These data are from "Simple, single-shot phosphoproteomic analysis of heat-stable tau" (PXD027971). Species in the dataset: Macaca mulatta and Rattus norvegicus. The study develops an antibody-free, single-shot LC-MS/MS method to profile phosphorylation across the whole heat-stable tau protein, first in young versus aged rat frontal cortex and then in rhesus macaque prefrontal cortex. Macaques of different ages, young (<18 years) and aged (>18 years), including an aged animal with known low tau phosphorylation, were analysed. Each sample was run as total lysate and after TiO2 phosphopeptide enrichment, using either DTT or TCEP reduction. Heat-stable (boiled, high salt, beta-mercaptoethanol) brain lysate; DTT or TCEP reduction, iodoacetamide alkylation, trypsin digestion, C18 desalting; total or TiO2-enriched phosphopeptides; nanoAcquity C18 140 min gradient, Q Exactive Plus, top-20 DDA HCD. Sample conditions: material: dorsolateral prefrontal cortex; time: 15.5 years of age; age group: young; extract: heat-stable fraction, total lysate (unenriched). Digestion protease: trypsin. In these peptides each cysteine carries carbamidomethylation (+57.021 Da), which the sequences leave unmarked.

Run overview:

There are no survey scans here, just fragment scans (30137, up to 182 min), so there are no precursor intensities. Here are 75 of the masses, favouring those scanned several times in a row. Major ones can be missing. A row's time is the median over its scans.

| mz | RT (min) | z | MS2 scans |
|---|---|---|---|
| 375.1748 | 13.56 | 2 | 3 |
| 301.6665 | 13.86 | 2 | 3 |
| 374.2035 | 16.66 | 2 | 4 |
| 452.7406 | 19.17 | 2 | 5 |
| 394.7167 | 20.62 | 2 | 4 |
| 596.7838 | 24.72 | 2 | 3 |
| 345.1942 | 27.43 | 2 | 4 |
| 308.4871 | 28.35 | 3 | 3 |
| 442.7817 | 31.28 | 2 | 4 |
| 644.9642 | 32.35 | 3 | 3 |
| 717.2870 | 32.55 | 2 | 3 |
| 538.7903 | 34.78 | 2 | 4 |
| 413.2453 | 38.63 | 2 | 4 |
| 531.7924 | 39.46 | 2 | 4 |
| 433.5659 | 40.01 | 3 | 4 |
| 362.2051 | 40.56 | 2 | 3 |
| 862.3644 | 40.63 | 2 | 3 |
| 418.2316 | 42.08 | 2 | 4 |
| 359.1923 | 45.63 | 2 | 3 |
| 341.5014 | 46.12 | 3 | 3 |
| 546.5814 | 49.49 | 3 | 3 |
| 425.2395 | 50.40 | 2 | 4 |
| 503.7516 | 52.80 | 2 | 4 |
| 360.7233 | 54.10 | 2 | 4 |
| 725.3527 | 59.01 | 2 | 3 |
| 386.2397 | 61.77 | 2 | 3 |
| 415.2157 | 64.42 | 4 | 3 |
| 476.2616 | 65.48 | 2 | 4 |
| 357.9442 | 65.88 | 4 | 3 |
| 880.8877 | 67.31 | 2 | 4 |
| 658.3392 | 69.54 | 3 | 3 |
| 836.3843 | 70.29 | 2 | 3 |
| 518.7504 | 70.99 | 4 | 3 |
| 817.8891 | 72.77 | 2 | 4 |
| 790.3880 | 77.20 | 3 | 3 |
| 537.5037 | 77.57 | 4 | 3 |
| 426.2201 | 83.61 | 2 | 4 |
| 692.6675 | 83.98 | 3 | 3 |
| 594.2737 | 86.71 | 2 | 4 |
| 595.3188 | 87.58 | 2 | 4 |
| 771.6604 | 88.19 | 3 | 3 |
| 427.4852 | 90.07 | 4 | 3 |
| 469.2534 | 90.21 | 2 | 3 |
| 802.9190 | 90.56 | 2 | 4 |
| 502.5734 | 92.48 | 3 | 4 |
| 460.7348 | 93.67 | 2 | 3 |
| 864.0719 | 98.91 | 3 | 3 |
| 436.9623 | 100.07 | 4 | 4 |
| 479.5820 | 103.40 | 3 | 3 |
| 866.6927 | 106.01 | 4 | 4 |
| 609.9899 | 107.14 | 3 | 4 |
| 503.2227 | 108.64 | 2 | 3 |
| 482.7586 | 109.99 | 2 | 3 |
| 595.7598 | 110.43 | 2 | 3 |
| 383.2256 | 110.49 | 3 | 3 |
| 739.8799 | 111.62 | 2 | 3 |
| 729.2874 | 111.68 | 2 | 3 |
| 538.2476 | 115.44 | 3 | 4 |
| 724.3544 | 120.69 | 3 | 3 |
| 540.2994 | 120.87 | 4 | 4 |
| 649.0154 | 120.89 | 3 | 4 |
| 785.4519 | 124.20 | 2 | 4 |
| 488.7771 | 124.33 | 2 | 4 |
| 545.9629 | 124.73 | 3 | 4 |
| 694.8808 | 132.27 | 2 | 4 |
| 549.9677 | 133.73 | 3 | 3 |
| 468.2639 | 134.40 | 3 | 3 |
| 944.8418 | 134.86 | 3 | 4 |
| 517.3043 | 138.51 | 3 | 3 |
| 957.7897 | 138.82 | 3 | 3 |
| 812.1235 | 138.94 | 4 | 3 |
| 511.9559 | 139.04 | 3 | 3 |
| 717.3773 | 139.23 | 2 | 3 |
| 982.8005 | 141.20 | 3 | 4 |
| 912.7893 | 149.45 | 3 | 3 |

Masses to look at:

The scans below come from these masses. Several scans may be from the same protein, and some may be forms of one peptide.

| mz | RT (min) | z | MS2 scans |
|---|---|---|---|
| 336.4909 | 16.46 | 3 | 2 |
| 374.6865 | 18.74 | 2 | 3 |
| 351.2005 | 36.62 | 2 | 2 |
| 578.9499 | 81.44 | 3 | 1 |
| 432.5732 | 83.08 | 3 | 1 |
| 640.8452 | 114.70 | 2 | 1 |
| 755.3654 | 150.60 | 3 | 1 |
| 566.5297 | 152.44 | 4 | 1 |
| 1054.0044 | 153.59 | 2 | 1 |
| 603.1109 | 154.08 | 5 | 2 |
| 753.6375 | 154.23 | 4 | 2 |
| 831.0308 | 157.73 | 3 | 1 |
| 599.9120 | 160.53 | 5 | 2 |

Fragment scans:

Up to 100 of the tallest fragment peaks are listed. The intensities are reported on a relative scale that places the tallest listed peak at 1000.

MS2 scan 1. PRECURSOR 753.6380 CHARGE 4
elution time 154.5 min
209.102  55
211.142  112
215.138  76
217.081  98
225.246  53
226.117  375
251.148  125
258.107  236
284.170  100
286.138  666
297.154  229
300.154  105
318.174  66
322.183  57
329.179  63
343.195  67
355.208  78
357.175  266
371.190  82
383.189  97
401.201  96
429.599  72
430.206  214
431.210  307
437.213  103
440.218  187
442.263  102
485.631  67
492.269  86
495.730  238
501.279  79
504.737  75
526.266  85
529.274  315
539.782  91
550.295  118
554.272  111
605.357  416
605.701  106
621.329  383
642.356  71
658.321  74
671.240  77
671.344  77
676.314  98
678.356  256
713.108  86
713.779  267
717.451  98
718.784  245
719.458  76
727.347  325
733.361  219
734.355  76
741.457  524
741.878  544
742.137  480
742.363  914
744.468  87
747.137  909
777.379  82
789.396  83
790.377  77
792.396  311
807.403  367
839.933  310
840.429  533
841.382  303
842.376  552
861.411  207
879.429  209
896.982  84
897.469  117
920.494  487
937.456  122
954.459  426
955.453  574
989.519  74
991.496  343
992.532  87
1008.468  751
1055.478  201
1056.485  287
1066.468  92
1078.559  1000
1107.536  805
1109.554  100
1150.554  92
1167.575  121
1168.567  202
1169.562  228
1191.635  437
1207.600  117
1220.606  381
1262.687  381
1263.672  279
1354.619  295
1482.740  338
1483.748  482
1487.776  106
Ion assignments:
  1078.559 y10
  286.138 b3
  920.494 y8
  1191.635 y11
  605.357 y5
  1262.687 b13
  807.403 y7
  357.175 b4
  1487.776 y14
  284.170 y2
  539.782 y10++
  492.269 y4
  789.396 y7-H2O
  355.208 y3
  790.377 y7-NH3
  329.179 a4
Top candidate: VADALTLAVGHVDDM[Oxidation]PQALSALSDLHAHK (confidence 90%)
From: a variant or close relative of Hemoglobin subunit alpha (HBA, P63108)

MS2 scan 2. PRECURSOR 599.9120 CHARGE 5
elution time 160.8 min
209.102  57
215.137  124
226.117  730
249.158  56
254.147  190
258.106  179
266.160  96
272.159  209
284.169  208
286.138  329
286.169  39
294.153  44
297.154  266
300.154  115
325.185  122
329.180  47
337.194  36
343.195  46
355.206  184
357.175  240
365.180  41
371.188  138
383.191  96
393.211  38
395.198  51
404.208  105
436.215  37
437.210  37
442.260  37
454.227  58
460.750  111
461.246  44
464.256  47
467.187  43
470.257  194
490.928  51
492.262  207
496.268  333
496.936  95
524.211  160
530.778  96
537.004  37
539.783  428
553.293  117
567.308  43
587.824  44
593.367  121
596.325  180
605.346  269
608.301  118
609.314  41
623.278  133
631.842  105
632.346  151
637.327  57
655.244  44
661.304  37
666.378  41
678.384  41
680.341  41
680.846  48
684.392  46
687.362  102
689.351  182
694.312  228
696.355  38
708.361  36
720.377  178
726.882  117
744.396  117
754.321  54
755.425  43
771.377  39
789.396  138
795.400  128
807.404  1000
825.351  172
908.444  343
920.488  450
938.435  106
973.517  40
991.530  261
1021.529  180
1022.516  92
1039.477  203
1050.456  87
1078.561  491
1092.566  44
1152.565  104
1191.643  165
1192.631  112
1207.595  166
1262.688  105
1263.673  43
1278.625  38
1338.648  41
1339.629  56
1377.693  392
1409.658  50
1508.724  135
Compared with scan 1, the neutral mass is about 16.00 Da lighter. Recurring here: scan 1's y3, y4, y5, y7, y8, y10, y10++ and y11.
Ion assignments:
  807.404 y7
  226.117 internal-PQ
  1078.561 y10
  920.488 y8
  539.783 y10++
  1377.693 b14
  496.268 y9++
  286.138 b3
  605.346 y5
  297.154 internal-PQA
  991.530 y9
  357.175 b4
  272.159 internal-ALS
  284.169 y2
  492.262 y4
  470.257 b5
  254.147 internal-ALS-H2O
  355.206 y3
  689.351 b14++
  596.325 y11++
  258.106 internal-ADA
  720.377 y6
  1191.643 y11
  632.346 b13++ isotope
  789.396 y7-H2O
  371.188 internal-ADAL
  1508.724 b15
  215.137 internal-LT
  744.396 y14++
  553.293 b6-H2O
  300.154 internal-DAL
  460.750 y8++
  404.208 y7++
  631.842 b13++
  687.362 y13-NH3++
  530.778 y10-H2O++
  266.160 y2-H2O
  209.102 internal-HA
  395.198 y7-H2O++
  680.846 b14-H2O++ isotope
  329.180 a4
  464.256 y13+++
  343.195 internal-ALSA
  684.392 b7
  294.153 internal-VGH
  467.187 internal-HVDD
  755.425 b8
  680.341 b14-H2O++
  666.378 b7-H2O
  973.517 y9-H2O
  771.377 y22+++
  437.210 internal-DLHA
  442.260 a5
  337.194 y3-H2O
Top candidate: VADALTLAVGHVDDMPQALSALSDLHAHK (confidence 99%)
From: a variant or close relative of Hemoglobin subunit alpha (HBA, P63108)

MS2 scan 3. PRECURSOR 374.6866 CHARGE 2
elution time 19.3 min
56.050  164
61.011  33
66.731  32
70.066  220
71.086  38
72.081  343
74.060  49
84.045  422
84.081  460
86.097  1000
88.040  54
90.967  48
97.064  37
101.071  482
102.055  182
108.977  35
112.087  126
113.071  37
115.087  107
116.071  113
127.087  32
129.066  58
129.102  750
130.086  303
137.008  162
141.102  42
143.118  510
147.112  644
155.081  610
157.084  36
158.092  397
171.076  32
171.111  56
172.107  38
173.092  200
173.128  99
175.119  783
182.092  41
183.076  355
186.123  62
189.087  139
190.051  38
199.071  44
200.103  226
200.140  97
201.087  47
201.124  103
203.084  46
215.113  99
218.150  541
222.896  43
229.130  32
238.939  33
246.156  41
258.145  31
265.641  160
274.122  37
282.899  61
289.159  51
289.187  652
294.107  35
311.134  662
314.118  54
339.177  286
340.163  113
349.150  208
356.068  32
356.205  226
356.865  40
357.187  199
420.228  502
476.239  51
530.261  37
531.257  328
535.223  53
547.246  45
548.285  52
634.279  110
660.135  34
Ion assignments:
  129.102 y1-H2O
  311.134 b3-H2O
  289.187 y3
  147.112 y1
  218.150 y2
  420.228 y4
  101.071 imm(Q)
  84.081 imm(K-NH3)
  84.045 imm(E-H2O)
  183.076 b2-H2O
  531.257 y5-NH3
  130.086 y1-NH3
  173.092 a2
  102.055 a1
  201.124 y2-NH3
  200.140 y2-H2O
  548.285 y5
  201.087 b2
  274.122 internal-MAA
Top candidate: EAQMAAK (confidence 85%)
From: Stathmin (EGK_00403, G7MHQ3)

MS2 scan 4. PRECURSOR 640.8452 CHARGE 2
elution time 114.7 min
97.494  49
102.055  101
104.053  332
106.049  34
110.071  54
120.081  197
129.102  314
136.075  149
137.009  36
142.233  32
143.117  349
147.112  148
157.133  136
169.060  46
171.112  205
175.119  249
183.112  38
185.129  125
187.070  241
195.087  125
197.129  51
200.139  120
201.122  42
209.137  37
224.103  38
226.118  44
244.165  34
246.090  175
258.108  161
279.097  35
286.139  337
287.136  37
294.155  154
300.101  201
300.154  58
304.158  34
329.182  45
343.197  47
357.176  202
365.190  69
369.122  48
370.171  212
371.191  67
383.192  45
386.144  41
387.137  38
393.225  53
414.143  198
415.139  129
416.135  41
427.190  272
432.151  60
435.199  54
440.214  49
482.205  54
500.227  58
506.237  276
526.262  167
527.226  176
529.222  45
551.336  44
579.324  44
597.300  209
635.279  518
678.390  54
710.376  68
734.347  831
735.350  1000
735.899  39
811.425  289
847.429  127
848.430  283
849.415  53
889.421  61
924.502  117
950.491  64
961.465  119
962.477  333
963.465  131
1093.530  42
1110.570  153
Ion assignments:
  143.117 a2
  286.139 b3
  811.425 y8
  427.190 y4
  370.171 y3
  597.300 y6
  171.112 b2
  357.176 b4
  526.262 y5
  258.108 internal-ADA
  294.155 internal-VGH
  1110.570 y11
  924.502 y9
  365.190 internal-AVGH
  710.376 y7
  371.191 internal-ADAL
  300.154 internal-DAL
  110.071 imm(H)
  393.225 internal-VGHV
  329.182 a4
Top candidate: VADALTLAVGHVD (confidence 99%)
From: Hemoglobin subunit alpha (HBA, P63108) (or a close relative)

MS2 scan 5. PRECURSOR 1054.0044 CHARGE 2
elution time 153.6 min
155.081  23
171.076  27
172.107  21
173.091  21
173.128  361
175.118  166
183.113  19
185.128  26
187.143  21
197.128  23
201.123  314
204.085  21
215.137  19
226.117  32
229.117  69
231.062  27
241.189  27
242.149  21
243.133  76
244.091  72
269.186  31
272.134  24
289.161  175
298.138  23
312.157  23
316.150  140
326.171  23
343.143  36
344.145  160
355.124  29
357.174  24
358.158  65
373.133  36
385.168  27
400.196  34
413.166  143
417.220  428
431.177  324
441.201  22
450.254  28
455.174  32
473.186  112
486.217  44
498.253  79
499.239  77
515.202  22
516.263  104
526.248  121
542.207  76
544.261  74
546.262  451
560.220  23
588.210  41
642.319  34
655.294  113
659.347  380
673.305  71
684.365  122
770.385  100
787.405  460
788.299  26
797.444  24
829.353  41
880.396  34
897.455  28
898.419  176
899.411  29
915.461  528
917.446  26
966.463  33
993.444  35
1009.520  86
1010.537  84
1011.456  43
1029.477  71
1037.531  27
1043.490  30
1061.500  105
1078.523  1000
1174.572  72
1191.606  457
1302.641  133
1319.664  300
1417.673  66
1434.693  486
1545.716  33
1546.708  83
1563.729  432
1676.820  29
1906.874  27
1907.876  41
Ion assignments:
  1078.523 y8
  915.461 y7
  1434.693 y11
  787.405 y6
  1191.606 y9
  546.262 y4
  1563.729 y12
  417.220 y3
  659.347 y5
  173.128 a2
  431.177 b4
  201.123 b2
  1319.664 y10
  289.161 y2
  175.118 y1
  344.145 internal-IDD
  413.166 b4-H2O
  316.150 b3
  1302.641 y10-NH3
  526.248 b5-H2O
  655.294 b6-H2O
  473.186 internal-DDLE
  1061.500 y8-NH3
  516.263 a5
  770.385 y6-NH3
  1546.708 y12-NH3
  243.133 internal-LE
  544.261 b5
  1174.572 y9-NH3
  244.091 internal-DQ
  673.305 b6
  1029.477 b9
  229.117 internal-ID
  1417.673 y11-NH3
  358.158 internal-DLE
  486.217 internal-LEDQ
  1011.456 b9-H2O
  1907.876 y15 isotope
  373.133 internal-EDQ
  642.319 y5-NH3
  400.196 y3-NH3
  1545.716 y12-H2O
  1676.820 y13
  355.124 internal-EDQ-H2O
  897.455 y7-H2O
  1906.874 y15
  231.062 internal-DD
  272.134 y2-NH3
  357.174 internal-DQL
  298.138 b3-H2O
  242.149 internal-QL
  183.113 b2-H2O
  215.137 internal-LE-CO
Top candidate: SIDDLEDQLYQQLEQNR (confidence 99%)
From: Tropomyosin 1 (TPM1, F7GV63)

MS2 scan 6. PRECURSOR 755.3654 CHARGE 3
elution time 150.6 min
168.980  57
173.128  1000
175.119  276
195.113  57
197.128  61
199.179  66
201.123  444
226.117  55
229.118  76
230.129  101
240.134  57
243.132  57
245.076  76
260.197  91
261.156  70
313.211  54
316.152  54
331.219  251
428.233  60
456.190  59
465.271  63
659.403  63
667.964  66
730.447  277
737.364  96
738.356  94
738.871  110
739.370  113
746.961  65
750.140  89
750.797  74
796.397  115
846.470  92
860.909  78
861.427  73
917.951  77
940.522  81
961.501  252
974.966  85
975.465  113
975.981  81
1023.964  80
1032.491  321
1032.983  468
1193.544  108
Compared with scan 5, the neutral mass is about 157.08 Da heavier. Recurring here: that scan's b2, b3 and y1.
Ion assignments:
  173.128 a2
  201.123 b2
  1032.491 y16++
  175.119 y1
  331.219 y2
  796.397 y12++
  975.465 y15++ isotope
  739.370 y11++ isotope
  738.871 y11++
  974.966 y15++
  1023.964 y16-NH3++
  860.909 y13++
  229.118 internal-ID
  245.076 internal-ED
  428.233 y3-H2O
  243.132 internal-LE
  316.152 b3
  313.211 y2-H2O
Top candidate: SIDDLEDQLYQQLEQN[Deamidated]RR (confidence 75%)
From: Tropomyosin 1 (TPM1, F7GV63), if the peptide is right

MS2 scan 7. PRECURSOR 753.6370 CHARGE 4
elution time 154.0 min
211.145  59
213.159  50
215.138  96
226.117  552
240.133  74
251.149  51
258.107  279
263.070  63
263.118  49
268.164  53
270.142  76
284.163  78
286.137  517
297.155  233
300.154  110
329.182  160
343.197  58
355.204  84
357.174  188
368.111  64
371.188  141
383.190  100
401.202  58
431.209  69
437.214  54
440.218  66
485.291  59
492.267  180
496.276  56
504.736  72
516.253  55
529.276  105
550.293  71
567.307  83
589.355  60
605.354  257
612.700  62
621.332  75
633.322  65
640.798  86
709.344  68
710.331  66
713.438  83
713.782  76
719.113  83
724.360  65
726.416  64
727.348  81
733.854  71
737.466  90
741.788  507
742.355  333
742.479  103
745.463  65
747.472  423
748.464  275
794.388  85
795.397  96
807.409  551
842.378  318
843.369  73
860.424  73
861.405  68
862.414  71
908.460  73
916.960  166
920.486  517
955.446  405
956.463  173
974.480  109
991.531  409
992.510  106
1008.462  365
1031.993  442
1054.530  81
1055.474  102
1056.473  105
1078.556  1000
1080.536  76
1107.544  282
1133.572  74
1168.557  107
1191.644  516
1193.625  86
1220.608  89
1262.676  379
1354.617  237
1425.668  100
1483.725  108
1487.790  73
The same precursor as scan 1. Recurring here: that scan's y3, y4, y5, y7, y8, y10, y11 and y14.
Ion assignments:
  1078.556 y10
  807.409 y7
  286.137 b3
  920.486 y8
  1191.644 y11
  991.531 y9
  1262.676 b13
  258.107 internal-ADA
  605.354 y5
  297.155 internal-PQA
  357.174 b4
  492.267 y4
  329.182 a4
  300.154 internal-DAL
  355.204 y3
  1487.790 y14
  401.202 internal-DALT
  343.197 internal-ALSA
  496.276 y9++
  437.214 internal-DLHA
Top candidate: VADALTLAVGHVDDM[Oxidation]PQALSALSDLHAHK (confidence 90%)
From: a variant or close relative of Hemoglobin subunit alpha (HBA, P63108)

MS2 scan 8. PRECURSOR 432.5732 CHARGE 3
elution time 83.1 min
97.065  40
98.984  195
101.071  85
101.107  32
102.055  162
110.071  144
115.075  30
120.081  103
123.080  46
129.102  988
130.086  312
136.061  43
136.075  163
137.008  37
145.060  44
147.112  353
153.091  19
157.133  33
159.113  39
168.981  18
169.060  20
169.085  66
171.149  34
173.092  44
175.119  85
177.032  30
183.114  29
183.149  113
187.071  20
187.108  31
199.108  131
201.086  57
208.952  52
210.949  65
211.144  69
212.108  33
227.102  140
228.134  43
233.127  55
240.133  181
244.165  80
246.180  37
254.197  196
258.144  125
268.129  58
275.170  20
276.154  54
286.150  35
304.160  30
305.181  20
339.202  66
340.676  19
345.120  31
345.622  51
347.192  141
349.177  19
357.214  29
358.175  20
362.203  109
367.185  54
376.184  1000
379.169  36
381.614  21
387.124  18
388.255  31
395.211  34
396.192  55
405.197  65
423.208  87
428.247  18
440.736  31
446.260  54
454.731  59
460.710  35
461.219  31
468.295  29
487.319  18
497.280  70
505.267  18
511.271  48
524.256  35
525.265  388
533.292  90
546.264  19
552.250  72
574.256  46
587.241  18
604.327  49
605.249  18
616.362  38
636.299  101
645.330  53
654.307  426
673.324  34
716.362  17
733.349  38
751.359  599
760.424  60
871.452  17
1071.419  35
Ion assignments:
  129.102 y1-H2O
  147.112 y1
  130.086 y1-NH3
  102.055 imm(E)
  110.071 imm(H)
  258.144 y2-NH3
  423.208 b3
  101.071 imm(Q)
  244.165 y4++
  552.250 b4
  405.197 b6++
  454.731 b7++
  396.192 b6-H2O++
  511.271 b8++
  616.362 y5
  286.150 b2
  524.256 a4
  395.211 a3
  212.108 b3++
  101.107 imm(K)
  388.255 y3
  275.170 y2
  340.676 b5++
  487.319 y4
  428.247 y7-H2O++
Top candidate: REHEKEVLQK (confidence 99%)
From: Stathmin (EGK_00403, G7MHQ3)

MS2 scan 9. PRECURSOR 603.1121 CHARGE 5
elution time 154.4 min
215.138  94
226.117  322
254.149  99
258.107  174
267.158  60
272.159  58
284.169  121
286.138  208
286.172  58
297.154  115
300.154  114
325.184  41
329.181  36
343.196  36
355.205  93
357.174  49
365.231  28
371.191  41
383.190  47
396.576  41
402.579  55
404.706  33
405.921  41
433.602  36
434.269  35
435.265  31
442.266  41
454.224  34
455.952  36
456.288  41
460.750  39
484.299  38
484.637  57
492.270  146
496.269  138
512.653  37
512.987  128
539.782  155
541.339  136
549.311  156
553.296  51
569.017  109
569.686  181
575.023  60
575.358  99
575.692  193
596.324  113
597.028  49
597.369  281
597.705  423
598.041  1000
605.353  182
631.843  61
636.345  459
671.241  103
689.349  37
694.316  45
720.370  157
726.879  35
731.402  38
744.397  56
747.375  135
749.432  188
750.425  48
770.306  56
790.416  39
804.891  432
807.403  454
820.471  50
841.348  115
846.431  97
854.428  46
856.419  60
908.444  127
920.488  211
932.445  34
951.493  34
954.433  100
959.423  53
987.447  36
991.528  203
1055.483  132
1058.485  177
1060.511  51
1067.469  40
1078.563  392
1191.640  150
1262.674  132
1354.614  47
Same neutral mass as scan 1, at another charge and at about the same time. Shared peaks include scan 1's y3, y4, y5, y7, y8, y10, y10++ and y11.
Ion assignments:
  807.403 y7
  1078.563 y10
  920.488 y8
  286.138 b3
  991.528 y9
  605.353 y5
  258.107 internal-ADA
  720.370 y6
  539.782 y10++
  1191.640 y11
  492.270 y4
  496.269 y9++
  1262.674 b13
  284.169 y2
  297.154 internal-PQA
  300.154 internal-DAL
  596.324 y11++
  254.149 internal-ALS-H2O
  355.205 y3
  631.843 b13++
  272.159 internal-ALS
  286.172 internal-ALT
  744.397 y14++
  553.296 b6-H2O
  357.174 b4
  371.191 internal-ADAL
  460.750 y8++
  689.349 b14++
  343.196 internal-ALSA
  329.181 a4
Top candidate: VADALTLAVGHVDDM[Oxidation]PQALSALSDLHAHK (confidence 99%)
From: a variant or close relative of Hemoglobin subunit alpha (HBA, P63108)

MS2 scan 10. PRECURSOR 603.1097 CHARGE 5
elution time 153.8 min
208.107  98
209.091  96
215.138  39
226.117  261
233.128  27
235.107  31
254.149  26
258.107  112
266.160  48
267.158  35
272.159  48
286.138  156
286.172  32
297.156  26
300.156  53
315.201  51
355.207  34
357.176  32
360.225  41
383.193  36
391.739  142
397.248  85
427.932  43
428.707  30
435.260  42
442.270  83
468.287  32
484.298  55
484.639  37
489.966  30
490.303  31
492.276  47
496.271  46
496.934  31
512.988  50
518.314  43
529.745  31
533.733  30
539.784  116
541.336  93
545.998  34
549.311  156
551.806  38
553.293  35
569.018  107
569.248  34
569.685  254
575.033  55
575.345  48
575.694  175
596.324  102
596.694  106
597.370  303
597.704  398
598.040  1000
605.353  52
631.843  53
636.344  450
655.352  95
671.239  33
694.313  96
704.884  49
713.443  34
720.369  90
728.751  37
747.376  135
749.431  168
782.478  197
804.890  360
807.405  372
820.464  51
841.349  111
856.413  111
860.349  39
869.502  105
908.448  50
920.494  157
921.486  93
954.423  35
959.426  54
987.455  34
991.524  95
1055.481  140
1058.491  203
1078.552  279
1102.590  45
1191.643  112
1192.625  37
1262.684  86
Same neutral mass as scan 7, at another charge and at about the same time. Shared peaks include that scan's y4, y5, y7, y8, y9, y9++, y10 and y11.
Ion assignments:
  807.405 y7
  1078.552 y10
  920.494 y8
  286.138 b3
  539.784 y10++
  258.107 internal-ADA
  1191.643 y11
  596.324 y11++
  991.524 y9
  720.369 y6
  1262.684 b13
  631.843 b13++
  300.156 internal-DAL
  605.353 y5
  272.159 internal-ALS
  266.160 y2-H2O
  492.276 y4
  496.271 y9++
  553.293 b6-H2O
  355.207 y3
  357.176 b4
  254.149 internal-ALS-H2O
  297.156 internal-PQA
Top candidate: VADALTLAVGHVDDM[Oxidation]PQALSALSDLHAHK (confidence 90%)
From: a variant or close relative of Hemoglobin subunit alpha (HBA, P63108)

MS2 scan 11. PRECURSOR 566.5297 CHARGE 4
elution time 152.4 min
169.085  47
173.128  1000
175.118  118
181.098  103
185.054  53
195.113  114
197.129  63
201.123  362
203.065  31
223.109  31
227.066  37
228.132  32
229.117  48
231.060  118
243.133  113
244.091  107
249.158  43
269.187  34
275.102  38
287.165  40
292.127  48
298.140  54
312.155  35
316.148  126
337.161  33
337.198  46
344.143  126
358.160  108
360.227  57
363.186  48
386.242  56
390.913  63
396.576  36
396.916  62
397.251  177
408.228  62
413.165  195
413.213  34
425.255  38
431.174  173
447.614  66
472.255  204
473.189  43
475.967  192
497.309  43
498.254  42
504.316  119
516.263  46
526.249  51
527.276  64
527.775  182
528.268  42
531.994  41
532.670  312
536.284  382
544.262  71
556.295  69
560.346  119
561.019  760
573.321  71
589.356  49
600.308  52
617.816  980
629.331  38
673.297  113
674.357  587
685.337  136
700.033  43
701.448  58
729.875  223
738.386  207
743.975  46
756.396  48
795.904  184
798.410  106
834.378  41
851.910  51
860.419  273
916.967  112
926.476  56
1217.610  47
Against scan 5, the neutral mass is about 156.10 Da heavier. Shared peaks include scan 5's b2, b3, b4, b5, b6 and y1. Shifted by that mass: scan 5's y3 to 573.321 (y4 here).
Ion assignments:
  173.128 a2
  617.816 y9++
  674.357 y10++
  536.284 y8++
  201.123 b2
  860.419 y13++
  729.875 y11-NH3++
  738.386 y11++
  472.255 y7++
  413.165 b4-H2O
  795.904 y12++
  527.775 y8-NH3++
  431.174 b4
  685.337 y5-NH3
  316.148 b3
  344.143 internal-IDD
  175.118 y1
  231.060 internal-DD
  243.133 internal-LE
  673.297 b6
  916.967 y14++
  358.160 internal-DLE
  244.091 internal-DQ
  798.410 y6-NH3
  573.321 y4
  544.262 b5
  556.295 y4-NH3
  527.276 y8-H2O++
  408.228 y6++
  926.476 y7-NH3
  298.140 b3-H2O
  851.910 y13-NH3++
  526.249 b5-H2O
  229.117 internal-ID
  292.127 internal-YQ
  1217.610 y9-NH3
  516.263 a5
  473.189 internal-DDLE
  287.165 y4++
  203.065 internal-DD-CO
Top candidate: SIDDLEDQLYQQLEQNRR (confidence 99%)
From: Tropomyosin 1 (TPM1, F7GV63)

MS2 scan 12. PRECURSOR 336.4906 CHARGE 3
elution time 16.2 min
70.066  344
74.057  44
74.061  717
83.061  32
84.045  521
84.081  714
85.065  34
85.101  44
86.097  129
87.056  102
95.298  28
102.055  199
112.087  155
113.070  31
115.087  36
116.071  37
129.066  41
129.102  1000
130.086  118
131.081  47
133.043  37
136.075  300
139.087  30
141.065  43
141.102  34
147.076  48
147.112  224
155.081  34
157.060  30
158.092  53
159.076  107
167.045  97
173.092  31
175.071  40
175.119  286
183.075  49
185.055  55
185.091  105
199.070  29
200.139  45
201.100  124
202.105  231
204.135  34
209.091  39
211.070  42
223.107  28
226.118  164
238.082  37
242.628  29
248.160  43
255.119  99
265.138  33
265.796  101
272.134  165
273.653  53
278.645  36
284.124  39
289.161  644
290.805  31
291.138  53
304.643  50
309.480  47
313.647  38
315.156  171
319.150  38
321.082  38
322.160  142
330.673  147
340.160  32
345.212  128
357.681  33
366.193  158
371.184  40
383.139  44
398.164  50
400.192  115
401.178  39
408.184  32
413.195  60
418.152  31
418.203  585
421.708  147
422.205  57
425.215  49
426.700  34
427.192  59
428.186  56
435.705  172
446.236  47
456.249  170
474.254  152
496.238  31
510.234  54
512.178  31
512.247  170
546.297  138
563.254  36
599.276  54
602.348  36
Ion assignments:
  84.081 imm(K-NH3)
  289.161 y2
  418.203 y3
  84.045 imm(E-H2O)
  175.119 y1
  102.055 imm(E)
  315.156 p-CH4SO+++
  272.134 y2-NH3
  366.193 y6++
  112.087 imm(R-NH3)
  330.673 y5++
  421.708 y7-H2O++
  322.160 y5-NH3++
  546.297 y4
  400.192 y3-H2O
  87.056 imm(N)
  422.205 y7-NH3++
  158.092 y1-NH3
  273.653 y4++
  398.164 b4-CH4SO
  284.124 b3-CH4SO
  401.178 y3-NH3
  357.681 y6-NH3++
  265.138 y4-NH3++
Top candidate: M[Oxidation]EANKENR (confidence 95%)
From: Stathmin (EGK_00403, G7MHQ3)

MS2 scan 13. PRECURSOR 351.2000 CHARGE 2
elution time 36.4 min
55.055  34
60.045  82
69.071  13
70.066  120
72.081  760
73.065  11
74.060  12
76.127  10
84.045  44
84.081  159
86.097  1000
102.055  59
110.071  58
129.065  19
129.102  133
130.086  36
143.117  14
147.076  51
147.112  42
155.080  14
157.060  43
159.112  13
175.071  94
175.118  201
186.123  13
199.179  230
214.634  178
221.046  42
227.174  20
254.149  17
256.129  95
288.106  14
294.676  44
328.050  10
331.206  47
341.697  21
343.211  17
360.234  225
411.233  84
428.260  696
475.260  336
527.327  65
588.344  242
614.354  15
Ion assignments:
  72.081 imm(V)
  428.260 y4
  175.118 y1
  214.634 y4++
  70.066 imm(P)
  256.129 b3-H2O
  175.071 b2
  411.233 y4-NH3
  60.045 a1
  527.327 y5
  147.076 a2
  331.206 y3
  157.060 b2-H2O
  254.149 internal-VPG
  614.354 y6
  155.080 internal-PG
Top candidate: SSVPGVR (confidence 90%)
From: Vimentin (VIM, G7N1N6)

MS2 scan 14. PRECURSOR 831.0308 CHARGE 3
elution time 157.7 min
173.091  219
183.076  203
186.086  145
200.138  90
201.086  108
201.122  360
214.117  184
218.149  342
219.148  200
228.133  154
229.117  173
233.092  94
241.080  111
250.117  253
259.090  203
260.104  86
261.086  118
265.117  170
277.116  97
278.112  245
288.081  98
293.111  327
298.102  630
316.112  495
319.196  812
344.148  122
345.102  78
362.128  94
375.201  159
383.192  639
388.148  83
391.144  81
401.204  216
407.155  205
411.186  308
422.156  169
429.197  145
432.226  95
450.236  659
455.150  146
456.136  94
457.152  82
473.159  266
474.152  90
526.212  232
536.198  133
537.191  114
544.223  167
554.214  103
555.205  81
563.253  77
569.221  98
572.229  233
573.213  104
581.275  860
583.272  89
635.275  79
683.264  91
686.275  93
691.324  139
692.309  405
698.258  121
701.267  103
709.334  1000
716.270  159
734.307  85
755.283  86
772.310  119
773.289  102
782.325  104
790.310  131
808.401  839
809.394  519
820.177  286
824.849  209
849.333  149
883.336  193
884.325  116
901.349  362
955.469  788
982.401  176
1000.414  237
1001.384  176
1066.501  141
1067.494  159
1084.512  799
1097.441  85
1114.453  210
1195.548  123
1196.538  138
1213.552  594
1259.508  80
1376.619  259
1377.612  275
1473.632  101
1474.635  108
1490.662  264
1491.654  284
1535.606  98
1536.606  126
Ion assignments: no assignments
Top candidate: unidentified

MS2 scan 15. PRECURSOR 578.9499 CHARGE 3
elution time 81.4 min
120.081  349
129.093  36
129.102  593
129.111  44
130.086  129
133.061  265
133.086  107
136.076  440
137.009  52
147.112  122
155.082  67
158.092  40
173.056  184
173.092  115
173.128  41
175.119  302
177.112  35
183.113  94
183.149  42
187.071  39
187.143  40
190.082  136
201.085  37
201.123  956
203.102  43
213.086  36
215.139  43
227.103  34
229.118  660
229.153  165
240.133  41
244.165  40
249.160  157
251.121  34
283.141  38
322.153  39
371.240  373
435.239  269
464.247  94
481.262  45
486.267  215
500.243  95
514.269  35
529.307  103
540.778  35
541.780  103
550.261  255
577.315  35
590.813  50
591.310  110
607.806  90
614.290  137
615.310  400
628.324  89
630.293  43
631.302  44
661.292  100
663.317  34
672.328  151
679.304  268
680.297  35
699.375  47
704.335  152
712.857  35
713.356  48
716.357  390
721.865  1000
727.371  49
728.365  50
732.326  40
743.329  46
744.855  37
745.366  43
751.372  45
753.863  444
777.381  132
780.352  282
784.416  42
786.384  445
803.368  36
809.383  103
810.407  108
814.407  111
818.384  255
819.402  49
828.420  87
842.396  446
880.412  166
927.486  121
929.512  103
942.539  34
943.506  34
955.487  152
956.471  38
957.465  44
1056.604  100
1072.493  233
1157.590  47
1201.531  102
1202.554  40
Ion assignments:
  721.865 y12-CH4SO++
  201.123 a2
  229.118 b2
  842.396 b7
  786.384 y13-CH4SO++
  753.863 y12++
  615.310 y5-CH4SO
  716.357 y6-CH4SO
  371.240 y3-CH4SO
  175.119 y1
  780.352 y6
  435.239 y3
  679.304 y5
  550.261 y4
  818.384 y13++
  486.267 y4-CH4SO
  704.335 y11++
  955.487 b8
  672.328 y11-CH4SO++
  927.486 a8
  814.407 a7
  809.383 y13-H2O++
  661.292 y5-H2O
  500.243 internal-VERD
  728.365 b6
  631.302 y10-NH3++
  158.092 y1-NH3
  322.153 y2
  744.855 y12-H2O++
Top candidate: VEVERDNLTEDIM[Oxidation]R (confidence 99%)
From: Vimentin (VIM, G7N1N6)

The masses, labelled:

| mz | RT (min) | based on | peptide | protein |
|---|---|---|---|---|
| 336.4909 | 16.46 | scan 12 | M[Oxidation]EANKENR | Stathmin (G7MHQ3) |
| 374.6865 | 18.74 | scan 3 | EAQMAAK | Stathmin (G7MHQ3) |
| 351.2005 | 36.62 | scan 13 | SSVPGVR | VIM |
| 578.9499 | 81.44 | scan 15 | VEVERDNLTEDIM[Oxidation]R | VIM |
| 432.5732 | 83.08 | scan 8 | REHEKEVLQK | Stathmin (G7MHQ3) |
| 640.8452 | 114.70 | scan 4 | VADALTLAVGHVD | HBA (or a close relative) |
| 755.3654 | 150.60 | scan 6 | SIDDLEDQLYQQLEQN[Deamidated]RR (uncertain) | TPM1, if the peptide is right |
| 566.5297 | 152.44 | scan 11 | SIDDLEDQLYQQLEQNRR | TPM1 |
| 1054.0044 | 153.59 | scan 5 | SIDDLEDQLYQQLEQNR | TPM1 |
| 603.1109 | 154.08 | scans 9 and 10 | VADALTLAVGHVDDM[Oxidation]PQALSALSDLHAHK | a variant or close relative of HBA |
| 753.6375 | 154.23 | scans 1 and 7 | VADALTLAVGHVDDM[Oxidation]PQALSALSDLHAHK | a variant or close relative of HBA |
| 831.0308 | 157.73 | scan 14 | unknown | - |
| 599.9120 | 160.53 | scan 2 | VADALTLAVGHVDDMPQALSALSDLHAHK | a variant or close relative of HBA |

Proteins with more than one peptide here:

- Scans 1, 2, 4, 7, 9 and 10: 2 peptides of Hemoglobin subunit alpha (HBA, P63108) or of its close relatives.
- Scans 3, 8 and 12: 3 peptides of Stathmin (EGK_00403, G7MHQ3). These scans cover residues 75-84 and 104-118 of its 148 residues.
- Scans 5 and 11: 2 peptides of Tropomyosin 1 (TPM1, F7GV63). These scans cover residues 252-269 of its 281 residues. Scan 6 may belong here too.
- Scans 13 and 15: 2 peptides of Vimentin (VIM, G7N1N6). These scans cover residues 72-78 and 171-184 of its 466 residues.